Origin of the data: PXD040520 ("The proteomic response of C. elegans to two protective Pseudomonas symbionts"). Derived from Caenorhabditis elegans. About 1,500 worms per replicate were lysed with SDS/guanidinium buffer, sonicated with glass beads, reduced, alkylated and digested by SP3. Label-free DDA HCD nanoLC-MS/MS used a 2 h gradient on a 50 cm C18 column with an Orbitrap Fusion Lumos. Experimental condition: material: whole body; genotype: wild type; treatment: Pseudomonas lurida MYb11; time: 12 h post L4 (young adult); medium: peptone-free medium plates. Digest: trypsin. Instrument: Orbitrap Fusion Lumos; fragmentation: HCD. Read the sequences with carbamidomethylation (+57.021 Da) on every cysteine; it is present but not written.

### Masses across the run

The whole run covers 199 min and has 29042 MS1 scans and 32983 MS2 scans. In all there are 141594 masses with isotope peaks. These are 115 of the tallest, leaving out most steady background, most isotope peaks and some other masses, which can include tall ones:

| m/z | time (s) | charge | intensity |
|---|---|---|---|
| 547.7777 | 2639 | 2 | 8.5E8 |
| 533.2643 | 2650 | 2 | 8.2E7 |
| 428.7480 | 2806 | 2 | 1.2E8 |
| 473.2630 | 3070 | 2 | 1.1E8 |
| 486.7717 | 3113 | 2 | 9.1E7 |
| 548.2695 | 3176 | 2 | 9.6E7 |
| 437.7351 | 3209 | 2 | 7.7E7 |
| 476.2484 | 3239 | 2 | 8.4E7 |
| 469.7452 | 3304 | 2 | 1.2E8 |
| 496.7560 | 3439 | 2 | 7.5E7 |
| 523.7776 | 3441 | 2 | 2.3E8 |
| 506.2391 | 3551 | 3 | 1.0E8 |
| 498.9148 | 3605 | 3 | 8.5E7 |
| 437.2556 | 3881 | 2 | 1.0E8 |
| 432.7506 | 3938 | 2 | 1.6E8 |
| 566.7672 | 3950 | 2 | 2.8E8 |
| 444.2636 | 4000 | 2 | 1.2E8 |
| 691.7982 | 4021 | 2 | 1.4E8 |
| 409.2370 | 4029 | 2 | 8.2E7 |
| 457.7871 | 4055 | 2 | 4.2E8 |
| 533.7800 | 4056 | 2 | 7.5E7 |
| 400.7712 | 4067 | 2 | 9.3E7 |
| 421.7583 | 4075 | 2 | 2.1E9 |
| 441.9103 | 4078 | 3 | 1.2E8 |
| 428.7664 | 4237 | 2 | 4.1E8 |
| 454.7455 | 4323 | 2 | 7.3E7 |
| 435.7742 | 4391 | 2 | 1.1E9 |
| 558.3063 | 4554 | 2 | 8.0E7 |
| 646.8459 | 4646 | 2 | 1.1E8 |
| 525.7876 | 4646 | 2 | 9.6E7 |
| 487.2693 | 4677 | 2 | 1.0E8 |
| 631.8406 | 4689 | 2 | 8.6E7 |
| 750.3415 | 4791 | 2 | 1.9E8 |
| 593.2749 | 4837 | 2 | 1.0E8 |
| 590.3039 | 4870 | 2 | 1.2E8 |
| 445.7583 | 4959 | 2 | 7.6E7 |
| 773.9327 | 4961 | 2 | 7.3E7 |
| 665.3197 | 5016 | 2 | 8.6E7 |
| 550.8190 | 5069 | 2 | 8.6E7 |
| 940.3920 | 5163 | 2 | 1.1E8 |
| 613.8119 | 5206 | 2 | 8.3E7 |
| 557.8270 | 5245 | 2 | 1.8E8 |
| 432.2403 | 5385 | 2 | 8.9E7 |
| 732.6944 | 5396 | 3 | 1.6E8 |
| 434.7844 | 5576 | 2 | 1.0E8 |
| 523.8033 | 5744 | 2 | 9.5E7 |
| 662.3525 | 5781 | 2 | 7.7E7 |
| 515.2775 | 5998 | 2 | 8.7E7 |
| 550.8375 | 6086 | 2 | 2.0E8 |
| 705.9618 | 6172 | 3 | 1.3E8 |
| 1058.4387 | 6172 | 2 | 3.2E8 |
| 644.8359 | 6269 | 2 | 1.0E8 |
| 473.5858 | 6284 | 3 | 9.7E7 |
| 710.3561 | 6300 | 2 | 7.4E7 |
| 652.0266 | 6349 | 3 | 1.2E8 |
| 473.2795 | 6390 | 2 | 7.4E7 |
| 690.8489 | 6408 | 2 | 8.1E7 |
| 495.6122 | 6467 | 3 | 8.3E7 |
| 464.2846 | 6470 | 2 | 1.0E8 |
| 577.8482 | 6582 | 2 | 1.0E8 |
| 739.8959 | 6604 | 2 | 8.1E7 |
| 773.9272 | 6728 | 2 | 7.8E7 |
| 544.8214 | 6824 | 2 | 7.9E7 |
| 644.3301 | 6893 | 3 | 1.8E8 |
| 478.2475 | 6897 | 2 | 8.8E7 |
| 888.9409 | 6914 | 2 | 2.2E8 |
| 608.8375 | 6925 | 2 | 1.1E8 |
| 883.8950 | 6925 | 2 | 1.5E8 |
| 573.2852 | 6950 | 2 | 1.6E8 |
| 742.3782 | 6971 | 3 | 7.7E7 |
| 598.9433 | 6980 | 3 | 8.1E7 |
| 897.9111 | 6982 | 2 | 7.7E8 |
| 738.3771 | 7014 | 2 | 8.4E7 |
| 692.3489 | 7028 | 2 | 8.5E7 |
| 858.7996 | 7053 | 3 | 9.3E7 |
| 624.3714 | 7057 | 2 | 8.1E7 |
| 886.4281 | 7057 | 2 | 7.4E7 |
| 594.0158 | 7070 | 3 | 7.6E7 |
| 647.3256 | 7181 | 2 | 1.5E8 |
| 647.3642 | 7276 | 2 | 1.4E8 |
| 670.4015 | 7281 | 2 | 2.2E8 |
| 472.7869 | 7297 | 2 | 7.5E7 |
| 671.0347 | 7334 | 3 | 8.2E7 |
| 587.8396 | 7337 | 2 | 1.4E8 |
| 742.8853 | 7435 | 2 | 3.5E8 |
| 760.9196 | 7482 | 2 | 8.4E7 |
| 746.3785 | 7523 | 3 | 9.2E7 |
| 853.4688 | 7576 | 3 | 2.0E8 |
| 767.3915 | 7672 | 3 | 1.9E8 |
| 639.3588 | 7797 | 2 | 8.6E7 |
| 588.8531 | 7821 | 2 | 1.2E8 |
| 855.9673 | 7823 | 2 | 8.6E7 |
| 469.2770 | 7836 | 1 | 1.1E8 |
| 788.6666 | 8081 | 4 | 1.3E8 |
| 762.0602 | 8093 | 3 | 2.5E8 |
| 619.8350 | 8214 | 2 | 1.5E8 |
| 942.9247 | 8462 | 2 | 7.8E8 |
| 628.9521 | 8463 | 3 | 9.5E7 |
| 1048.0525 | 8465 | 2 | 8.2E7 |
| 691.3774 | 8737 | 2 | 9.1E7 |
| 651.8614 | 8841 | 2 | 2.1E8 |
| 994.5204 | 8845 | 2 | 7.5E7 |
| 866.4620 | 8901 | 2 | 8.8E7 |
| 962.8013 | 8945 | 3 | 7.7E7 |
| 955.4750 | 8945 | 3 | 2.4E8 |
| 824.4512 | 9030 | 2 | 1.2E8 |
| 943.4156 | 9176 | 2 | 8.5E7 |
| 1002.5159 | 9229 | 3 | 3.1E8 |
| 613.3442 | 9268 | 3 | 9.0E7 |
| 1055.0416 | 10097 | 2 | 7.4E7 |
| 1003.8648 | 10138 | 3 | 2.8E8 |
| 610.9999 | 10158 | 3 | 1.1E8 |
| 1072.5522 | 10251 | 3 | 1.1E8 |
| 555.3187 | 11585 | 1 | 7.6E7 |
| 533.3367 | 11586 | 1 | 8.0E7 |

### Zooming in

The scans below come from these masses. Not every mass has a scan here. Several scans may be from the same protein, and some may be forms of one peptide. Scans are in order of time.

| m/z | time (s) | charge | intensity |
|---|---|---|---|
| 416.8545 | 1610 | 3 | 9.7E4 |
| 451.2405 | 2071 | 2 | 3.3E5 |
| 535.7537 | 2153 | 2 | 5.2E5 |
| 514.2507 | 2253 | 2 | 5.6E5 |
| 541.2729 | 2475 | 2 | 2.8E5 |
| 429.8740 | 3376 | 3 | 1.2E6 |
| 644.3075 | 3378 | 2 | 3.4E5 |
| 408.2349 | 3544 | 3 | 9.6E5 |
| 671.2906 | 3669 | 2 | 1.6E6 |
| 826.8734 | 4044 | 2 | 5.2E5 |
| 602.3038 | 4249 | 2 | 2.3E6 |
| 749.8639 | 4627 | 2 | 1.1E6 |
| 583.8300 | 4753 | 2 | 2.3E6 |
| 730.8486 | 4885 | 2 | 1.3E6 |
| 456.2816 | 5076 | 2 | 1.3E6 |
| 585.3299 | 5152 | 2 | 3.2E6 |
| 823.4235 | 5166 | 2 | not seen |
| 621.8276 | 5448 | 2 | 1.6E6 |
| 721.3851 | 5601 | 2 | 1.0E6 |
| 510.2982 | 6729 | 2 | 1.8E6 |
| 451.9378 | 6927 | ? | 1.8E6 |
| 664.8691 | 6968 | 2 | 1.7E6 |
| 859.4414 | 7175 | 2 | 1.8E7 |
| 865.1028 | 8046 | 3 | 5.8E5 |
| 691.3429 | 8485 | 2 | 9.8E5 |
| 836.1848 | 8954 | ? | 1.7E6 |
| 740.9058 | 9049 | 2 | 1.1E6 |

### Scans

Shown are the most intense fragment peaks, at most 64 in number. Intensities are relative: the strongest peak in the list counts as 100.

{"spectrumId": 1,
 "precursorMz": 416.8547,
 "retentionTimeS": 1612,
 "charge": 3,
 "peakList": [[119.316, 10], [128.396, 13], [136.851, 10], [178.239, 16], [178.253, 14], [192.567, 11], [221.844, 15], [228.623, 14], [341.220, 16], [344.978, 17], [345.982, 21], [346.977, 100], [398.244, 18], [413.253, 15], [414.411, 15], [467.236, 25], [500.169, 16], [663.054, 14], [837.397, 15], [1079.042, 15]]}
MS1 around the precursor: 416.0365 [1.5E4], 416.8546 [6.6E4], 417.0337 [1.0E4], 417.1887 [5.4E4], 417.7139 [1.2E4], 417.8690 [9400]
Candidates, best first: {"EDAPDADHGPPK": "possible"}
From: Kettin homolog (ketn-1, V6CLP5), if the peptide is right
Peak identities: 341.220 is y_3 | 398.244 is y_4

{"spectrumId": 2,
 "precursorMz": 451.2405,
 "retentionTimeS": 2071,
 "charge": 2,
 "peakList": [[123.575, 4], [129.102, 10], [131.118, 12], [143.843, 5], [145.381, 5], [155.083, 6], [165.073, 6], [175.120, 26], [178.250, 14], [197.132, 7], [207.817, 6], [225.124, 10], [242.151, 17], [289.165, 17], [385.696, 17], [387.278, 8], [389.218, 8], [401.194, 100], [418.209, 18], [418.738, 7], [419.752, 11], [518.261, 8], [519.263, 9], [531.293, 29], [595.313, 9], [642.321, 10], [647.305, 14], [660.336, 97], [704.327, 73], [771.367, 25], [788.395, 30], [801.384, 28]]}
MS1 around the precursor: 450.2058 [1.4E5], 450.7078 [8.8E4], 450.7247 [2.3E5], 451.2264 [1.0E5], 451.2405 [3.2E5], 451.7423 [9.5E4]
Candidates, best first: {"IQEIENR": "confident"}
From: Kettin homolog (ketn-1, V6CLP5)
Peak identities: 175.120 is y_1 | 225.124 is b_2-17 | 242.151 is b_2 | 289.165 is y_2 | 385.696 is y_6-18(2+) | 418.209 is y_3 | 531.293 is y_4 | 595.313 is b_5-18 | 642.321 is y_5-18 | 660.336 is y_5 | 771.367 is y_6-17 | 788.395 is y_6
Likely also present: VPGEEVDR (2+, m/z 450.72): 389.218 is y_3 | 518.261 is y_4 | 647.305 is y_5 | 704.327 is y_6 | 801.384 is y_7

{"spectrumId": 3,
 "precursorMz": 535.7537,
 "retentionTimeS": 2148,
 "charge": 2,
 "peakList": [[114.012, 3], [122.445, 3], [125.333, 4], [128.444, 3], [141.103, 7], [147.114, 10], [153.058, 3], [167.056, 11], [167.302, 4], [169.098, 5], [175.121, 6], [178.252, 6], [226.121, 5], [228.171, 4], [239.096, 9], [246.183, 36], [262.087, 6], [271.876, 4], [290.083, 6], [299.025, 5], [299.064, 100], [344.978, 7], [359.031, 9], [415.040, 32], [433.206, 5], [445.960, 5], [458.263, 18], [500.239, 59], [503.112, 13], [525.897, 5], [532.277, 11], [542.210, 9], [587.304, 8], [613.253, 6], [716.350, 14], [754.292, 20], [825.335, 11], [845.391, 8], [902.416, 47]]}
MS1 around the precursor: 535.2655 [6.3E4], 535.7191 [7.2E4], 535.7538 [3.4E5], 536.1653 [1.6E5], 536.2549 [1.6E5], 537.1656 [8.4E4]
Candidates, best first: {"APGEEEPDVK": "confident"}
From: Kettin homolog (ketn-1, V6CLP5)
Peak identities: 141.103 is a_2 | 147.114 is y_1 | 169.098 is b_2 | 226.121 is b_3 | 228.171 is y_2-18 | 246.183 is y_2 | 458.263 is y_4 | 500.239 is y_9(2+) | 542.210 is int PGEEE | 587.304 is y_5 | 613.253 is b_6 | 716.350 is y_6 | 825.335 is b_8 | 845.391 is y_7 | 902.416 is y_8

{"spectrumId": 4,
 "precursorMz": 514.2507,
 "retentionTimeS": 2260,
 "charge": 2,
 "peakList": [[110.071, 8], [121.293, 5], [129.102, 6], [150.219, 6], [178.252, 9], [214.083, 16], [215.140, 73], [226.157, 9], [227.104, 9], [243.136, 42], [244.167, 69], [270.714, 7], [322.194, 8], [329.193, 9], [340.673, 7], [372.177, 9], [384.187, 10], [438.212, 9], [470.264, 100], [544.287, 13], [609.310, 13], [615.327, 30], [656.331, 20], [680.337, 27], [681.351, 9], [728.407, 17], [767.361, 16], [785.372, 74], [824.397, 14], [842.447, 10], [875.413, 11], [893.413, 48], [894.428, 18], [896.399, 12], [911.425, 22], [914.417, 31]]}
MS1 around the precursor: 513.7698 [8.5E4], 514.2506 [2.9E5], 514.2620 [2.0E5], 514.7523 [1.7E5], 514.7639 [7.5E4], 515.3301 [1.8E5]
Candidates, best first: {"LEEADPEPK": "confident"}
From: Kettin homolog (ketn-1, V6CLP5)
Peak identities: 129.102 is y_1-18 | 215.140 is a_2 | 226.157 is y_2-18 | 227.104 is int PE | 243.136 is b_2 | 244.167 is y_2 | 372.177 is b_3 | 384.187 is y_7-18(2+) | 470.264 is y_4 | 656.331 is y_6 | 767.361 is y_7-18 | 785.372 is y_7 | 896.399 is y_8-18 | 914.417 is y_8
Likely also present: SPNLASQPGR (2+, m/z 513.77): 329.193 is y_3 | 544.287 is y_5 | 615.327 is y_6 | 728.407 is y_7

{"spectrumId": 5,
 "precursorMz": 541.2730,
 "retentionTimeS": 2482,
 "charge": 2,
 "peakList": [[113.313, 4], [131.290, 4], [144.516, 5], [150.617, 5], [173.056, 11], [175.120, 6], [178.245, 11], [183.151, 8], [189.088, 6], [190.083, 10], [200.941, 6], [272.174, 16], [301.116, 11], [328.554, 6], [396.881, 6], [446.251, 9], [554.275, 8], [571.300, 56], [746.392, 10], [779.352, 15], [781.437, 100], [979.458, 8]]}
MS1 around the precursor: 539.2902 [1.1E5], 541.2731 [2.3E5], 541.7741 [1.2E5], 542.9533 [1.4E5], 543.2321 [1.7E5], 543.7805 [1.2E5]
Candidates, best first: {"DGQPLPNANR": "probable"}
From: Kettin homolog (ketn-1, V6CLP5)
Peak identities: 173.056 is b_2 | 175.120 is y_1 | 301.116 is b_3 | 554.275 is y_5-17 | 571.300 is y_5 | 781.437 is y_7

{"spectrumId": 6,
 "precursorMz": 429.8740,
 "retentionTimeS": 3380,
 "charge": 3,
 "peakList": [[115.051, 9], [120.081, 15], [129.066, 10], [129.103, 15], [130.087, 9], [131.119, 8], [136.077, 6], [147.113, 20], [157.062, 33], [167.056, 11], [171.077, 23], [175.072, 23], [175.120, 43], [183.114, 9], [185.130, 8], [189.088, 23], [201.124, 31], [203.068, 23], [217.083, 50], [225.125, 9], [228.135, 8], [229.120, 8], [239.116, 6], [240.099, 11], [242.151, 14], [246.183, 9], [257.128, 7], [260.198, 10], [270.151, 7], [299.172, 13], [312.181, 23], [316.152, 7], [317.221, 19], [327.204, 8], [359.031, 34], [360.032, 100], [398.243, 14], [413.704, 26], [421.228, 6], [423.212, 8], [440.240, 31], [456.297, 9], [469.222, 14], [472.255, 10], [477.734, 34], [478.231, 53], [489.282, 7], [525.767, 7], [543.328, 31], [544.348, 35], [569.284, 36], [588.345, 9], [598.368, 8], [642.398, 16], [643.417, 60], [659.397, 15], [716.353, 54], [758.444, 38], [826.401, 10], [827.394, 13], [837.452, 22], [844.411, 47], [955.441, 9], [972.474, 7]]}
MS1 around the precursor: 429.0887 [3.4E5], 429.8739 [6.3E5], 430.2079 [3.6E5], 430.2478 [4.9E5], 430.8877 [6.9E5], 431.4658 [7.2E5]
Candidates, best first: {"SDLQQFEQHR": "confident"}
From: Kettin homolog (ketn-1, V6CLP5)
Peak identities: 120.081 is imm. F | 175.072 is a_2 | 175.120 is y_1 | 203.068 is b_2 | 312.181 is y_2 | 316.152 is b_3 | 413.704 is y_6-18(2+) | 423.212 is y_3-17 | 440.240 is y_3 | 477.734 is y_7-18(2+) | 478.231 is y_7-17(2+) | 569.284 is y_4 | 716.353 is y_5 | 826.401 is y_6-18 | 844.411 is y_6 | 955.441 is y_7-17 | 972.474 is y_7

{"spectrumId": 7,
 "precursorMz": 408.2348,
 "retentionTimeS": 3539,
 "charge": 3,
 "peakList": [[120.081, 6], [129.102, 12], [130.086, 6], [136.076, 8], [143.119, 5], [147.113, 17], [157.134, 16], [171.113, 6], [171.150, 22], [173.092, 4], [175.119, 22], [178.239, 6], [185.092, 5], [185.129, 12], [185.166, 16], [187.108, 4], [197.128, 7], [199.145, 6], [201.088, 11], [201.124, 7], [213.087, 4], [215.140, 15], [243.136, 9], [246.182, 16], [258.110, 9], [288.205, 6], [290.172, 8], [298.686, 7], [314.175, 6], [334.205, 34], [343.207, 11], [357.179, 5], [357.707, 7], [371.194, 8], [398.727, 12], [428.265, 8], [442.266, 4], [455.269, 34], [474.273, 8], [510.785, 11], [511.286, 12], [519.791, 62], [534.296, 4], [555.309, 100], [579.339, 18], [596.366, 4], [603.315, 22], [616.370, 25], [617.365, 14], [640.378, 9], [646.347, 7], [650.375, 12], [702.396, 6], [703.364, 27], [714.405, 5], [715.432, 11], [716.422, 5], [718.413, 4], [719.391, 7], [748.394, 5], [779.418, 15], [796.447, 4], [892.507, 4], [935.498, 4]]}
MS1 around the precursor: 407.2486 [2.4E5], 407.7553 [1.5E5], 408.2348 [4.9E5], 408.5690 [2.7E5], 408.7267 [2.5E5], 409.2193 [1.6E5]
Candidates, best first: {"IAEIEAPRPAR": "confident"}
From: Kettin homolog (ketn-1, V6CLP5)
Peak identities: 157.134 is a_2 | 173.092 is int AE-28 | 175.119 is y_1 | 185.129 is b_2 | 201.088 is int AE | 215.140 is int EI-28 | 243.136 is int EI | 290.172 is y_5-17(2+) | 298.686 is y_5(2+) | 314.175 is b_3 | 334.205 is y_6(2+) | 343.207 is y_3 | 398.727 is y_7(2+) | 455.269 is y_8(2+) | 510.785 is y_9-18(2+) | 511.286 is y_9-18(2+) iso1 | 519.791 is y_9(2+) | 555.309 is y_10(2+) | 579.339 is y_5-17 | 596.366 is y_5 | 650.375 is y_6-17 | 779.418 is y_7-17 | 796.447 is y_7 | 892.507 is y_8-17

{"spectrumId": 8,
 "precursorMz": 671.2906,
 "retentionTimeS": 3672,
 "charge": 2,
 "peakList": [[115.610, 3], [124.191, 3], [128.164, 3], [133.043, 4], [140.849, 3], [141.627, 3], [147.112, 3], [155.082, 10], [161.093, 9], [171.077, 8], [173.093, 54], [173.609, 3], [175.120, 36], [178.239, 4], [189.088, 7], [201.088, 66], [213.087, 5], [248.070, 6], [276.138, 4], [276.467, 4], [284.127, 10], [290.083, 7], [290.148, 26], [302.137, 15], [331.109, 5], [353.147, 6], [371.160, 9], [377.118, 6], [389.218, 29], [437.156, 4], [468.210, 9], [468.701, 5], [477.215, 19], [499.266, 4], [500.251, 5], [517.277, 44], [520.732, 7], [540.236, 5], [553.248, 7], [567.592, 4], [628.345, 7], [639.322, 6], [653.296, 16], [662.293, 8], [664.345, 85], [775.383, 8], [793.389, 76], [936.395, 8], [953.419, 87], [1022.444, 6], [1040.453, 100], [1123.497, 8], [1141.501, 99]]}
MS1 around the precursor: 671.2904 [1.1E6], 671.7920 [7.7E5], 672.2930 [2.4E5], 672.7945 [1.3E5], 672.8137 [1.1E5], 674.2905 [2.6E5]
Candidates, best first: {"AETSCEFQVDR": "confident"}
From: Kettin homolog (ketn-1, V6CLP5)
Peak identities: 133.043 is imm. C(cam) | 161.093 is int TS-28 | 171.077 is int TS-18 | 173.093 is a_2 | 175.120 is y_1 | 189.088 is int TS | 201.088 is b_2 | 248.070 is int SC | 276.138 is int FQ | 284.127 is b_3-18 | 290.083 is int CE | 290.148 is y_2 | 302.137 is b_3 | 371.160 is b_4-18 | 377.118 is int SCE | 389.218 is y_3 | 468.210 is y_7-18(2+) | 468.701 is y_7-17(2+) | 477.215 is y_7(2+) | 499.266 is y_4-18 | 500.251 is y_4-17 | 517.277 is y_4 | 520.732 is y_8(2+) | 662.293 is prec-18(2+) | 664.345 is y_5 | 775.383 is y_6-18 | 793.389 is y_6 | 936.395 is y_7-17 | 953.419 is y_7 | 1022.444 is y_8-18 | 1040.453 is y_8 | 1123.497 is y_9-18 | 1141.501 is y_9

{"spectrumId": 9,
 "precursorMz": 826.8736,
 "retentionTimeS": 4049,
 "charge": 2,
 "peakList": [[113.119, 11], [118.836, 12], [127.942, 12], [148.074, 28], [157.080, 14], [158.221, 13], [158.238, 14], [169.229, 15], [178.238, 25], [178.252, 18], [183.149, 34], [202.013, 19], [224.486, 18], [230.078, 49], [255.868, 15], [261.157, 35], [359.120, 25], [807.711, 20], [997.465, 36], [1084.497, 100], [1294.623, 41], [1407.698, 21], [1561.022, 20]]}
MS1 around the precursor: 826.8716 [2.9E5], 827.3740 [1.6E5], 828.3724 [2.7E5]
Candidates, best first: {"DNEPISSGGSYAVDNK": "probable"}
From: Kettin homolog (ketn-1, V6CLP5)
Peak identities: 230.078 is b_2 | 261.157 is y_2 | 359.120 is b_3 | 997.465 is y_10 | 1084.497 is y_11 | 1294.623 is y_13

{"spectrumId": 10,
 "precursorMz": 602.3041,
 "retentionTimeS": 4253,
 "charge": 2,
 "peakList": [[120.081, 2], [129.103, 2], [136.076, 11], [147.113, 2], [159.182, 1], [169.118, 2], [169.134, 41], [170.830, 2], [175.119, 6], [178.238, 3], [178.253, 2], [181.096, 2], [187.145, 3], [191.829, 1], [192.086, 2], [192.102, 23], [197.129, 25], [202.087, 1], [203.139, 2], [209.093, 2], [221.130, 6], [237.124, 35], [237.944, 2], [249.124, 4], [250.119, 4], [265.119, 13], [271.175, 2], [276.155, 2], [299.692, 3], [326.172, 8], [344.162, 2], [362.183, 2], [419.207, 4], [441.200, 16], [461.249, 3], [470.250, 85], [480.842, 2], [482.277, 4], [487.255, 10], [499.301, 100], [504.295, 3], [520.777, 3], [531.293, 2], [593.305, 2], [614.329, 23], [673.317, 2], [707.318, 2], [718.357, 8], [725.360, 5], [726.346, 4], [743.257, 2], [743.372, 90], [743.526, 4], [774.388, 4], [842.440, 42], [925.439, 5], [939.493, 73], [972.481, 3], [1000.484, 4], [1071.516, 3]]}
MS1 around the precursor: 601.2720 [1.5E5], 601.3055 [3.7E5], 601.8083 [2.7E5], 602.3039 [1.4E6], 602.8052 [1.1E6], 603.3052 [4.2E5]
Candidates, best first: {"YTPVEDPNLR": "confident"}
From: Kettin homolog (ketn-1, V6CLP5)
Peak identities: 136.076 is imm. Y | 169.134 is int PV-28 | 175.119 is y_1 | 197.129 is int PV | 237.124 is a_2 | 265.119 is b_2 | 271.175 is y_2-17 | 326.172 is int PVE | 344.162 is b_3-18 | 441.200 is int PVED | 461.249 is y_8-18(2+) | 470.250 is y_8(2+) | 482.277 is y_4-17 | 499.301 is y_4 | 520.777 is y_9(2+) | 593.305 is prec-18(2+) | 614.329 is y_5 | 725.360 is y_6-18 | 726.346 is y_6-17 | 743.372 is y_6 | 842.440 is y_7 | 939.493 is y_8

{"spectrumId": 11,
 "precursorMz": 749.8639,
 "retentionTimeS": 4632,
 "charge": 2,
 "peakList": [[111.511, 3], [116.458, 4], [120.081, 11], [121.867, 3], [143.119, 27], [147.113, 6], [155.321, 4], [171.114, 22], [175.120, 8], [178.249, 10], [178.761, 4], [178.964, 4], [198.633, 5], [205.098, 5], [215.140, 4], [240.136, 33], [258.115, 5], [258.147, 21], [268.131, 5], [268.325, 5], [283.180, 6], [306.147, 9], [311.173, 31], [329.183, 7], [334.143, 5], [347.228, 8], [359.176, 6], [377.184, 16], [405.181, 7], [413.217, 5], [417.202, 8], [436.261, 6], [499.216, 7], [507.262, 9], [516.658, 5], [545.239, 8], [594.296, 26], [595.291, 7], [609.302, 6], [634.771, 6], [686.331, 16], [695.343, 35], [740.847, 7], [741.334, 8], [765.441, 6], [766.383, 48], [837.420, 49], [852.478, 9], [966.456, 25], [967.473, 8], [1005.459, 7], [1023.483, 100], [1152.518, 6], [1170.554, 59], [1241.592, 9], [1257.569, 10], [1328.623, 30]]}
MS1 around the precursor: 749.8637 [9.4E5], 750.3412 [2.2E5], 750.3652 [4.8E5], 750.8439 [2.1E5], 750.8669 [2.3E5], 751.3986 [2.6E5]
Candidates, best first: {"AVSAFGEAATSCTVK": "confident"}
From: Kettin homolog (ketn-1, V6CLP5)
Peak identities: 120.081 is imm. F | 143.119 is a_2 | 147.113 is y_1 | 171.114 is b_2 | 205.098 is int FG | 240.136 is b_3-18 | 258.147 is b_3 | 306.147 is int SAF | 311.173 is b_4-18 | 329.183 is b_4 | 334.143 is int FGE | 347.228 is y_3 | 405.181 is int AFGE | 507.262 is y_4 | 594.296 is y_5 | 695.343 is y_6 | 766.383 is y_7 | 837.420 is y_8 | 966.456 is y_9 | 1023.483 is y_10 | 1170.554 is y_11 | 1241.592 is y_12 | 1328.623 is y_13

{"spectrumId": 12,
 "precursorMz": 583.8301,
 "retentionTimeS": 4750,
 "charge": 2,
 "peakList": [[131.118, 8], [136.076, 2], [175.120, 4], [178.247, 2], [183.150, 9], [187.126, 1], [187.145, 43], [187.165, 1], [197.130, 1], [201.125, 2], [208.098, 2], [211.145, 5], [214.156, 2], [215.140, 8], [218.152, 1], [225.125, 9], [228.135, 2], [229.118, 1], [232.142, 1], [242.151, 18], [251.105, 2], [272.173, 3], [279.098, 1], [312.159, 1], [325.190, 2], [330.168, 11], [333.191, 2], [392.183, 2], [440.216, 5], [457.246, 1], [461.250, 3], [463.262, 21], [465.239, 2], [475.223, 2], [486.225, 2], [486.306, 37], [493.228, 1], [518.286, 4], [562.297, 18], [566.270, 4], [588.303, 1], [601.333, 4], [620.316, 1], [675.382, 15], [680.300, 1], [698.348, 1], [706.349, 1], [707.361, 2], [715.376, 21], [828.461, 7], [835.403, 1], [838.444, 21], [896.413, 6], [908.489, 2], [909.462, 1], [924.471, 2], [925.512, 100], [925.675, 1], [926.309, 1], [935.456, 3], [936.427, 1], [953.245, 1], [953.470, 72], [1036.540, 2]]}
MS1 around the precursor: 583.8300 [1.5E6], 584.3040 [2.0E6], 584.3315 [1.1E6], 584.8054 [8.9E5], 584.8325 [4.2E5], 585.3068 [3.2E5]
Candidates, best first: {"IQPINDPTLR": "confident"}
From: Kettin homolog (ketn-1, V6CLP5)
Peak identities: 175.120 is y_1 | 183.150 is int PI-28 | 211.145 is int PI | 214.156 is a_2 | 225.125 is b_2-17 | 228.135 is int IN | 242.151 is b_2 | 325.190 is int PIN | 440.216 is int PIND | 463.262 is y_8(2+) | 486.306 is y_4 | 518.286 is y_9-18(2+) | 601.333 is y_5 | 698.348 is y_6-17 | 715.376 is y_6 | 828.461 is y_7 | 908.489 is y_8-17 | 925.512 is y_8 | 1036.540 is y_9-17
Likely also present: TIDYLTQTGR (2+, m/z 584.30): 215.140 is b_2 | 232.142 is y_2 | 330.168 is b_3 | 333.191 is y_3 | 461.250 is y_4 | 562.297 is y_5 | 675.382 is y_6 | 707.361 is b_6 | 838.444 is y_7 | 953.470 is y_8

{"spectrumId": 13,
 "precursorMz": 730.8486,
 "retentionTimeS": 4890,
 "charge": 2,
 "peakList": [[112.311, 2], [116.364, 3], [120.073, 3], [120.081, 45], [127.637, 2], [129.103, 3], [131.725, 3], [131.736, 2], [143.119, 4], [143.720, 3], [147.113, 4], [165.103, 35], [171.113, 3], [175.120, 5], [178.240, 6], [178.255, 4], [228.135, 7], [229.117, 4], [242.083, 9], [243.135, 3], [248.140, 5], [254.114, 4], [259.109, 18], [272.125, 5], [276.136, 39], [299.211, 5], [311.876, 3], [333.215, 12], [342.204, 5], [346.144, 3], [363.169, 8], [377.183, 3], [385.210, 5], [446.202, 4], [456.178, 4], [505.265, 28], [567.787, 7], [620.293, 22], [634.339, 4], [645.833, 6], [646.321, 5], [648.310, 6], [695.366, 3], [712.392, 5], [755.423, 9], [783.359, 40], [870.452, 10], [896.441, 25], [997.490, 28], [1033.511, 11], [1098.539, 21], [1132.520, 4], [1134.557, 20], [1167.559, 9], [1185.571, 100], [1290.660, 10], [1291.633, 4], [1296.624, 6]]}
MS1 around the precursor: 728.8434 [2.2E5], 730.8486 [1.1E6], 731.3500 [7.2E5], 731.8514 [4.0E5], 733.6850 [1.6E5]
Candidates, best first: {"FQSTTLYDGDSVK": "confident"}
From: Kettin homolog (ketn-1, V6CLP5)
Peak identities: 120.081 is imm. F | 129.103 is y_1-18 | 147.113 is y_1 | 248.140 is a_2 | 259.109 is b_2-17 | 276.136 is b_2 | 333.215 is y_3 | 346.144 is b_3-17 | 363.169 is b_3 | 446.202 is b_4-18 | 505.265 is y_5 | 620.293 is y_6 | 648.310 is y_12-18(2+) | 783.359 is y_7 | 896.441 is y_8 | 997.490 is y_9 | 1098.539 is y_10 | 1167.559 is y_11-18 | 1185.571 is y_11

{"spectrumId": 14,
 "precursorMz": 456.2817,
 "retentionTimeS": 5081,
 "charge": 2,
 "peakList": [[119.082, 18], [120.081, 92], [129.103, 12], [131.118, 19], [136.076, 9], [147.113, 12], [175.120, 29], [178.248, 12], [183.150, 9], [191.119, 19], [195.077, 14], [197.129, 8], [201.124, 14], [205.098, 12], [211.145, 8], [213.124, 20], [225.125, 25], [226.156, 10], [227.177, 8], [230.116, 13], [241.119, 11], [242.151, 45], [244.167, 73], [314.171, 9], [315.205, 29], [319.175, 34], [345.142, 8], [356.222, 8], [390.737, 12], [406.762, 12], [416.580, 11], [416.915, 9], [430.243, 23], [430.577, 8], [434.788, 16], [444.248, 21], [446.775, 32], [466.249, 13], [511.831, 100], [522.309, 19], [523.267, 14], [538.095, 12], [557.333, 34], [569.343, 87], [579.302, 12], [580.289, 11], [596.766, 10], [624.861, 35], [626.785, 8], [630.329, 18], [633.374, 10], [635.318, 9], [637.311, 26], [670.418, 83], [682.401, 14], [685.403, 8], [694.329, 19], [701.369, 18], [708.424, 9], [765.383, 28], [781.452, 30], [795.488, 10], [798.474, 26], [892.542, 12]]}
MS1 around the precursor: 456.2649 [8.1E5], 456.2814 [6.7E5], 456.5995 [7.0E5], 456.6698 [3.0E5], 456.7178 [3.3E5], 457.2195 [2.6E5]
Candidates, best first: {"IQILEAPK": "confident"}
From: Kettin homolog (ketn-1, V6CLP5)
Peak identities: 129.103 is y_1-18 | 147.113 is y_1 | 225.125 is b_2-17 | 226.156 is y_2-18 | 242.151 is b_2 | 244.167 is y_2 | 314.171 is int LEA | 315.205 is y_3 | 356.222 is int ILE | 390.737 is y_7-18(2+) | 444.248 is y_4 | 557.333 is y_5 | 670.418 is y_6 | 781.452 is y_7-17 | 798.474 is y_7

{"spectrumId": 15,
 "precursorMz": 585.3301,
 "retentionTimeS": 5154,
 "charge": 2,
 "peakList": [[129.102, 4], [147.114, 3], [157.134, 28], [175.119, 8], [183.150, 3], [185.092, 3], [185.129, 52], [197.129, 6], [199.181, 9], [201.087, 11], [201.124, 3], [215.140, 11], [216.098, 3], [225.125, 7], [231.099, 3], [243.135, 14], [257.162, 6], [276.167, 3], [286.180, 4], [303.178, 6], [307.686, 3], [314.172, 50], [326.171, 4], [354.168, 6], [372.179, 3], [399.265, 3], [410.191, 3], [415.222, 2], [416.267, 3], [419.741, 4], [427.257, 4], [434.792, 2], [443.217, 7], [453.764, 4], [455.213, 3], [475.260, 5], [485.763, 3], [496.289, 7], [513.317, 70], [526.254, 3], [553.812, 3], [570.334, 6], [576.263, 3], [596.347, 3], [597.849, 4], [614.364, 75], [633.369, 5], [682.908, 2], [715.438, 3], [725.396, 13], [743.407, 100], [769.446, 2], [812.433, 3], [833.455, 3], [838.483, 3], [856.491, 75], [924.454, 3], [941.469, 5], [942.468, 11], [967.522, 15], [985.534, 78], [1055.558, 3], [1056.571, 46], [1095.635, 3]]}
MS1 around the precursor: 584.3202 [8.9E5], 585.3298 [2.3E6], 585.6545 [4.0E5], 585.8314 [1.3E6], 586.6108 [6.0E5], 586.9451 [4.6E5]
Candidates, best first: {"IAELETPIQR": "confident"}
From: Kettin homolog (ketn-1, V6CLP5)
Peak identities: 157.134 is a_2 | 175.119 is y_1 | 185.129 is b_2 | 201.087 is int AE | 215.140 is int EL-28 | 225.125 is int EL-18 | 231.099 is int ET | 243.135 is int EL | 286.180 is a_3 | 303.178 is y_2 | 307.686 is y_5(2+) | 314.172 is b_3 | 354.168 is int ELE-18 | 372.179 is int ELE | 416.267 is y_3 | 419.741 is y_7-18(2+) | 427.257 is b_4 | 443.217 is int AELE | 496.289 is y_4-17 | 513.317 is y_4 | 614.364 is y_5 | 725.396 is y_6-18 | 743.407 is y_6 | 838.483 is y_7-18 | 856.491 is y_7 | 967.522 is y_8-18 | 985.534 is y_8 | 1056.571 is y_9

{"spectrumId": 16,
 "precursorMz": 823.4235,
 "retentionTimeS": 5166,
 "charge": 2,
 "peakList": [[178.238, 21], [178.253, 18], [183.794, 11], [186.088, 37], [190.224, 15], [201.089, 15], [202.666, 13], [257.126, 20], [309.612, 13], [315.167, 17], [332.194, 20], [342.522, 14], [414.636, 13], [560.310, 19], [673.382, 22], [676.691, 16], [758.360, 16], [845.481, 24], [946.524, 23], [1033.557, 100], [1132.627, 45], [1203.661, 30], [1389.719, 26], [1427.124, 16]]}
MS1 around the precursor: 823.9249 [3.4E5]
Candidates, best first: {"NAAGEAVSTATIEVQGK": "confident"}
From: Kettin homolog (ketn-1, V6CLP5)
Peak identities: 186.088 is b_2 | 201.089 is int EA | 257.126 is b_3 | 315.167 is y_3-17 | 332.194 is y_3 | 560.310 is y_5 | 845.481 is y_8 | 946.524 is y_9 | 1033.557 is y_10 | 1132.627 is y_11 | 1203.661 is y_12 | 1389.719 is y_14

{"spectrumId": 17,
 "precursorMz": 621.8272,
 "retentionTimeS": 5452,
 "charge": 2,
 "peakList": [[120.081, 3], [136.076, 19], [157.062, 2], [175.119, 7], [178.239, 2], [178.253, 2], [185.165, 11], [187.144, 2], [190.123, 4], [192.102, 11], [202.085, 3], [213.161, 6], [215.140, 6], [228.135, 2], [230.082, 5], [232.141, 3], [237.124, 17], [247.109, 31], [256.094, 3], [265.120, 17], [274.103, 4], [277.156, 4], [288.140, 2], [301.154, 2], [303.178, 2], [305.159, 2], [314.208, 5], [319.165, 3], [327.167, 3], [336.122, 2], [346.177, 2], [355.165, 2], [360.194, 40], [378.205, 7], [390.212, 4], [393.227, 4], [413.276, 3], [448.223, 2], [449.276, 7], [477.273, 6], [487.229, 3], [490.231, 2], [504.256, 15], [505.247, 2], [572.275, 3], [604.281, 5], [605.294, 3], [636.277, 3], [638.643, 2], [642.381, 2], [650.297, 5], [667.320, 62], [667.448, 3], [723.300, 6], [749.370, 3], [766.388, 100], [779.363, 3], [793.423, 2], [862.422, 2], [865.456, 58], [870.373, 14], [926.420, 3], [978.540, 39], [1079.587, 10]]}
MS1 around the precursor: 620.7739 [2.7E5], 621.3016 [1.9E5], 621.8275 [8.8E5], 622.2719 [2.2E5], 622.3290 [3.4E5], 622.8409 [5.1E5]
Candidates, best first: {"YTLVVYNSAGR": "confident"}
From: Kettin homolog (ketn-1, V6CLP5)
Peak identities: 136.076 is imm. Y | 175.119 is y_1 | 185.165 is int LV-28 | 187.144 is int TL-28 | 202.085 is int NS | 213.161 is int LV | 215.140 is int TL | 232.141 is y_2 | 237.124 is a_2 | 247.109 is b_2-18 | 265.120 is b_2 | 303.178 is y_3 | 314.208 is int TLV | 360.194 is b_3-18 | 378.205 is b_3 | 390.212 is y_4 | 413.276 is int TLVV | 449.276 is a_4 | 477.273 is b_4 | 487.229 is y_5-17 | 504.256 is y_5 | 650.297 is y_6-17 | 667.320 is y_6 | 766.388 is y_7 | 865.456 is y_8 | 978.540 is y_9 | 1079.587 is y_10

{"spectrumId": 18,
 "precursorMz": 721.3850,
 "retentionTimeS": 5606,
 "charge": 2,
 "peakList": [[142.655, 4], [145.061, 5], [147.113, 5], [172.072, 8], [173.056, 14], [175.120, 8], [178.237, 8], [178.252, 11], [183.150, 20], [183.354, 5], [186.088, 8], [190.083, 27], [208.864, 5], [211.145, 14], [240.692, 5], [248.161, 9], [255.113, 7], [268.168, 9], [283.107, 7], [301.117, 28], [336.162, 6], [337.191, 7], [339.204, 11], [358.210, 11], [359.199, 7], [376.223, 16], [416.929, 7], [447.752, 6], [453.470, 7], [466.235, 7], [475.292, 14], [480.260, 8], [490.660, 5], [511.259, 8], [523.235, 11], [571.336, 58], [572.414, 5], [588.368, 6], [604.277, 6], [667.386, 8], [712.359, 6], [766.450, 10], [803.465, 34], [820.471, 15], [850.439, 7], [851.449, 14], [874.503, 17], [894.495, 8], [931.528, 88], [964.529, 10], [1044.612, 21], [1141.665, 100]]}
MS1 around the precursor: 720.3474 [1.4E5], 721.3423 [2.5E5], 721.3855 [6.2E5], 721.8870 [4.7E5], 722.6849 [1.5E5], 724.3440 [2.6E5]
Candidates, best first: {"N(+0.98)GQPLGASQLVQTK": "confident"}
From: Kettin homolog (ketn-1, V6CLP5)
Peak identities: 145.061 is a_2 | 147.113 is y_1 | 173.056 is b_2 | 183.150 is int PL-28 | 186.088 is int GQ | 211.145 is int PL | 248.161 is y_2 | 268.168 is int PLG | 283.107 is b_3-18 | 301.117 is b_3 | 339.204 is int QPL | 358.210 is y_3-18 | 359.199 is y_3-17 | 376.223 is y_3 | 475.292 is y_4 | 511.259 is b_5 | 571.336 is y_11(2+) | 588.368 is y_5 | 803.465 is y_7 | 874.503 is y_8 | 931.528 is y_9 | 1044.612 is y_10 | 1141.665 is y_11

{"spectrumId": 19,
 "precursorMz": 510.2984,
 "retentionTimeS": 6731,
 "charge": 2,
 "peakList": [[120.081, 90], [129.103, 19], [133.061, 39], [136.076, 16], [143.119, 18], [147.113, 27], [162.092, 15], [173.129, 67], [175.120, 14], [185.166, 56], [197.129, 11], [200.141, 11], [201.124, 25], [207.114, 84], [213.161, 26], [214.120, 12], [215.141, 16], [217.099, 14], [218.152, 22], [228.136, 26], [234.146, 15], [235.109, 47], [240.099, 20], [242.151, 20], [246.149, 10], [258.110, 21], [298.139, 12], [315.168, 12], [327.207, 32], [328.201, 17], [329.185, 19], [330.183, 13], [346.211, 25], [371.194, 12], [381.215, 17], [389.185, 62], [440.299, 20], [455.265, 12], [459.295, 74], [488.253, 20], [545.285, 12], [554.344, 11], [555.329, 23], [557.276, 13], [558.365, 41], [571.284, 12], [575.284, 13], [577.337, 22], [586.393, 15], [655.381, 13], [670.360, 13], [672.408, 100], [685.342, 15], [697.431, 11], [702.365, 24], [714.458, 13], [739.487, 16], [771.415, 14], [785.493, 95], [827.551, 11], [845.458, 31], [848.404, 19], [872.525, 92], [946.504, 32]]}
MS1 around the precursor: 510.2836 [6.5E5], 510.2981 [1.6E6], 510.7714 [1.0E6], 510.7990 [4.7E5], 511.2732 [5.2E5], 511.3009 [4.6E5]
Candidates, best first: {"FSLNVLQAK": "confident"}
From: Kettin homolog (ketn-1, V6CLP5)
Peak identities: 120.081 is imm. F | 129.103 is y_1-18 | 147.113 is y_1 | 185.166 is int VL-28 | 200.141 is y_2-18 | 201.124 is y_2-17 | 207.114 is a_2 | 213.161 is int VL | 214.120 is int NV | 217.099 is b_2-18 | 218.152 is y_2 | 228.136 is int LN | 235.109 is b_2 | 242.151 is int LQ | 315.168 is int SLN | 327.207 is int LNV | 328.201 is y_3-18 | 329.185 is y_3-17 | 330.183 is b_3-18 | 346.211 is y_3 | 455.265 is int NVLQ | 459.295 is y_4 | 558.365 is y_5 | 655.381 is y_6-17 | 672.408 is y_6 | 785.493 is y_7 | 872.525 is y_8

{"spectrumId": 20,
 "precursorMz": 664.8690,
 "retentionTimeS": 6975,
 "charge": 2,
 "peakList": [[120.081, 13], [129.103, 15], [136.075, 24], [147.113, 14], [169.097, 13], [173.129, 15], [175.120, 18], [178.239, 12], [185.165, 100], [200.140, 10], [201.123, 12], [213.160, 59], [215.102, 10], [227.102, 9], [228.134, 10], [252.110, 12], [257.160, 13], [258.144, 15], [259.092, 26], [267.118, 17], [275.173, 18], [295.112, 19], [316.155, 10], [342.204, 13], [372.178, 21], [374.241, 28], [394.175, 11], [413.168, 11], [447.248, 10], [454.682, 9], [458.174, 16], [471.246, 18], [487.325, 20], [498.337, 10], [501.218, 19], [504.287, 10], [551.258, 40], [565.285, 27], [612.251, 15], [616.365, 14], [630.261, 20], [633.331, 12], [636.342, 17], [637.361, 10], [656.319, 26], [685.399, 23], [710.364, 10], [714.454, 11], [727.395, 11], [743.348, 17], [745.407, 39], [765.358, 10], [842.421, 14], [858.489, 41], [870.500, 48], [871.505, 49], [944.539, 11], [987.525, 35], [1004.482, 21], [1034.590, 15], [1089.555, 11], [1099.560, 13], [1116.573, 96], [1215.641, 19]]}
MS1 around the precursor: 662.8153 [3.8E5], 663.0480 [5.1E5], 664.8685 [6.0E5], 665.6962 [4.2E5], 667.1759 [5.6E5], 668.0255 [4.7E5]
Candidates, best first: {"IVEEIEEIVQK": "confident"}
From: Kettin homolog (ketn-1, V6CLP5)
Peak identities: 129.103 is y_1-18 | 147.113 is y_1 | 185.165 is a_2 | 200.140 is int VQ-28 | 213.160 is b_2 | 228.134 is int VQ | 257.160 is y_2-18 | 258.144 is y_2-17 | 259.092 is int EE | 275.173 is y_2 | 342.204 is b_3 | 372.178 is int EEI | 374.241 is y_3 | 471.246 is b_4 | 487.325 is y_4 | 501.218 is int EEIE | 616.365 is y_5 | 727.395 is y_6-18 | 745.407 is y_6 | 842.421 is b_7 | 858.489 is y_7 | 987.525 is y_8 | 1099.560 is y_9-17 | 1116.573 is y_9 | 1215.641 is y_10

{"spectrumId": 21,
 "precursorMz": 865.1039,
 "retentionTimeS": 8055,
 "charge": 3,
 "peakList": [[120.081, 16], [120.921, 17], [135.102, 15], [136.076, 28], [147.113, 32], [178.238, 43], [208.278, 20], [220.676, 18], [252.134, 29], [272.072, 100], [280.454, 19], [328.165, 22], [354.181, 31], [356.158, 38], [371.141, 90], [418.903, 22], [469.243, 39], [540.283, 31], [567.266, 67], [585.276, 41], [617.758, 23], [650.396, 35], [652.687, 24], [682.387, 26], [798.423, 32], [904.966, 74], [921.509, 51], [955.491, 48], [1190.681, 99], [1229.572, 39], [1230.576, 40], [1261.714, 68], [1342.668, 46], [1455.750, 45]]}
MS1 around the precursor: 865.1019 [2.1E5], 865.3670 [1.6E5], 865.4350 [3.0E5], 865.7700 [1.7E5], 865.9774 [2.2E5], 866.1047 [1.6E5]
Candidates, best first: {"(-17.03)-QCVITVTPAGQILSDTQHQESLGK": "probable"}
From: Kettin homolog (ketn-1, V6CLP5)
Peak identities: 147.113 is y_1 | 272.072 is b_2 | 354.181 is int PAGQ | 371.141 is b_3 | 567.266 is b_5-18 | 585.276 is b_5 | 798.423 is y_7 | 904.966 is y_17(2+) | 955.491 is y_18(2+) | 1342.668 is y_12 | 1455.750 is y_13

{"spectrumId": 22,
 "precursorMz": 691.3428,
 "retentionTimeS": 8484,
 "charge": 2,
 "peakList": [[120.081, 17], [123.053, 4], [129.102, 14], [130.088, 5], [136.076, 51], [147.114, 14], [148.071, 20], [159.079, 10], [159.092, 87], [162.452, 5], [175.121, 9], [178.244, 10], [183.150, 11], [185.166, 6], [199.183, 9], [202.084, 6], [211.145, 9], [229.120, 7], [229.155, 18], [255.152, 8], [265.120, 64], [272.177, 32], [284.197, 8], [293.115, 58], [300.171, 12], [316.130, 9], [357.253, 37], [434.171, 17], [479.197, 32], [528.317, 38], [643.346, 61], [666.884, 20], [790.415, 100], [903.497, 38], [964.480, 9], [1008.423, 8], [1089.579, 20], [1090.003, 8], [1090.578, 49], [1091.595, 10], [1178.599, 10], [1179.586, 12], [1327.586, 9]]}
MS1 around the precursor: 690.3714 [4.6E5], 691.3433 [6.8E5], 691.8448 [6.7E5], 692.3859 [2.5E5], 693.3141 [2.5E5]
Candidates, best first: {"YEWLFN(+0.98)GNPLK": "confident"}
From: Kettin homolog (ketn-1, V6CLP5)
Peak identities: 120.081 is imm. F | 129.102 is y_1-18 | 130.088 is y_1-17 | 136.076 is imm. Y | 147.114 is y_1 | 159.092 is imm. W | 183.150 is int PL-28 | 211.145 is int PL | 265.120 is a_2 | 272.177 is int WL-28 | 293.115 is b_2 | 300.171 is int WL | 316.130 is int EW | 357.253 is y_3 | 434.171 is int FN(+0.98)GN | 479.197 is b_3 | 528.317 is y_5 | 643.346 is y_6 | 790.415 is y_7 | 903.497 is y_8 | 1008.423 is b_8-17 | 1089.579 is y_9

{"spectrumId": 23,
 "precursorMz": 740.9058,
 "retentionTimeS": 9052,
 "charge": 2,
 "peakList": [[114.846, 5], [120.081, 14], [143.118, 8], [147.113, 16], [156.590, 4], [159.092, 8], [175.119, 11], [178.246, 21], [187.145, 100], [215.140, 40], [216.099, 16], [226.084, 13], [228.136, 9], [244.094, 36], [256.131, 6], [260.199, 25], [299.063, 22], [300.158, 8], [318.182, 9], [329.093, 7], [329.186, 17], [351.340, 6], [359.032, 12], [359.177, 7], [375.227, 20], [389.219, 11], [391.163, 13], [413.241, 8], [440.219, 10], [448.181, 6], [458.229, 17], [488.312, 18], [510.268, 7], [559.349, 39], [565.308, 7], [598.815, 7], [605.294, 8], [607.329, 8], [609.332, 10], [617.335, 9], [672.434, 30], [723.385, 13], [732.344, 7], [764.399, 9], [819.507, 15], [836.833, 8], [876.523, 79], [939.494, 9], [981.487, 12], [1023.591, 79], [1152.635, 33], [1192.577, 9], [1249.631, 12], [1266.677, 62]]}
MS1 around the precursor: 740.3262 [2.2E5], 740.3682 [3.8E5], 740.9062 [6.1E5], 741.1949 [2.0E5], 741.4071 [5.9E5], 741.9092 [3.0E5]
Candidates, best first: {"TLNEFGFIALDIK": "confident"}
From: Kettin homolog (ketn-1, V6CLP5)
Peak identities: 120.081 is imm. F | 147.113 is y_1 | 187.145 is a_2 | 215.140 is b_2 | 216.099 is int NE-28 | 226.084 is int NE-18 | 228.136 is int LN | 244.094 is int NE | 260.199 is y_2 | 300.158 is int ALD | 318.182 is int GFI | 329.186 is b_3 | 375.227 is y_3 | 389.219 is int GFIA | 391.163 is int NEF | 413.241 is int IALD | 440.219 is b_4-18 | 458.229 is b_4 | 488.312 is y_4 | 559.349 is y_5 | 605.294 is b_5 | 672.434 is y_6 | 819.507 is y_7 | 876.523 is y_8 | 1023.591 is y_9 | 1152.635 is y_10 | 1266.677 is y_11

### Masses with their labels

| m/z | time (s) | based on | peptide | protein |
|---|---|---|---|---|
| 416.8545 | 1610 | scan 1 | EDAPDADHGPPK (uncertain) | ketn-1, if the peptide is right |
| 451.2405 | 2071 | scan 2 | IQEIENR | ketn-1 |
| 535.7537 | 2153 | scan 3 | APGEEEPDVK | ketn-1 |
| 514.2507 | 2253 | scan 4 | LEEADPEPK | ketn-1 |
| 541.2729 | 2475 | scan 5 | DGQPLPNANR | ketn-1 |
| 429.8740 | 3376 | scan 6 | SDLQQFEQHR | ketn-1 |
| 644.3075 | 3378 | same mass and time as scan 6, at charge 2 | SDLQQFEQHR | ketn-1 |
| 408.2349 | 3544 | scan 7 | IAEIEAPRPAR | ketn-1 |
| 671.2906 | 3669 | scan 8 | AETSCEFQVDR | ketn-1 |
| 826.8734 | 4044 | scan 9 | DNEPISSGGSYAVDNK | ketn-1 |
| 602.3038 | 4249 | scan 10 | YTPVEDPNLR | ketn-1 |
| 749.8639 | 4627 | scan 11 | AVSAFGEAATSCTVK | ketn-1 |
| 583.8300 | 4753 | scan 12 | IQPINDPTLR | ketn-1 |
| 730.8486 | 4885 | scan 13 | FQSTTLYDGDSVK | ketn-1 |
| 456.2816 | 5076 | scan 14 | IQILEAPK | ketn-1 |
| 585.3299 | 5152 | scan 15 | IAELETPIQR | ketn-1 |
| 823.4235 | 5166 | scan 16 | NAAGEAVSTATIEVQGK | ketn-1 |
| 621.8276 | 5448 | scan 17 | YTLVVYNSAGR | ketn-1 |
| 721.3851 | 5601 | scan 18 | N(+0.98)GQPLGASQLVQTK | ketn-1 |
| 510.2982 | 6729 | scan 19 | FSLNVLQAK | ketn-1 |
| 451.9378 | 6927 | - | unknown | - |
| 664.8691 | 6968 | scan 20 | IVEEIEEIVQK | ketn-1 |
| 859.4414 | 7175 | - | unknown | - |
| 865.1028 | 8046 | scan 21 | (-17.03)-QCVITVTPAGQILSDTQHQESLGK | ketn-1 |
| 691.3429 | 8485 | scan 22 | YEWLFN(+0.98)GNPLK | ketn-1 |
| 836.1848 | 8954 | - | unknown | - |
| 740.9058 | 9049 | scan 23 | TLNEFGFIALDIK | ketn-1 |

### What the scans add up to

- Scans 2, 3, 4, 5, 6, 7, 8, 9, 10, 11, 12, 13, 14, 15, 16, 17, 18, 19, 20, 21, 22 and 23: 22 peptides of Kettin homolog (ketn-1, V6CLP5). These scans cover residues 793-801, 812-824, 841-856, 960-969, 1160-1169, 1214-1223, 1229-1238, 1512-1524, 1548-1571, 1839-1848, 1895-1905, 1934-1955, 2105-2111, 2203-2217, 2509-2518, 2906-2916, 2958-2971, 3030-3037, 3171-3179, 3261-3277 and 3563-3573 of its 4963 residues. Scan 1 may belong here too.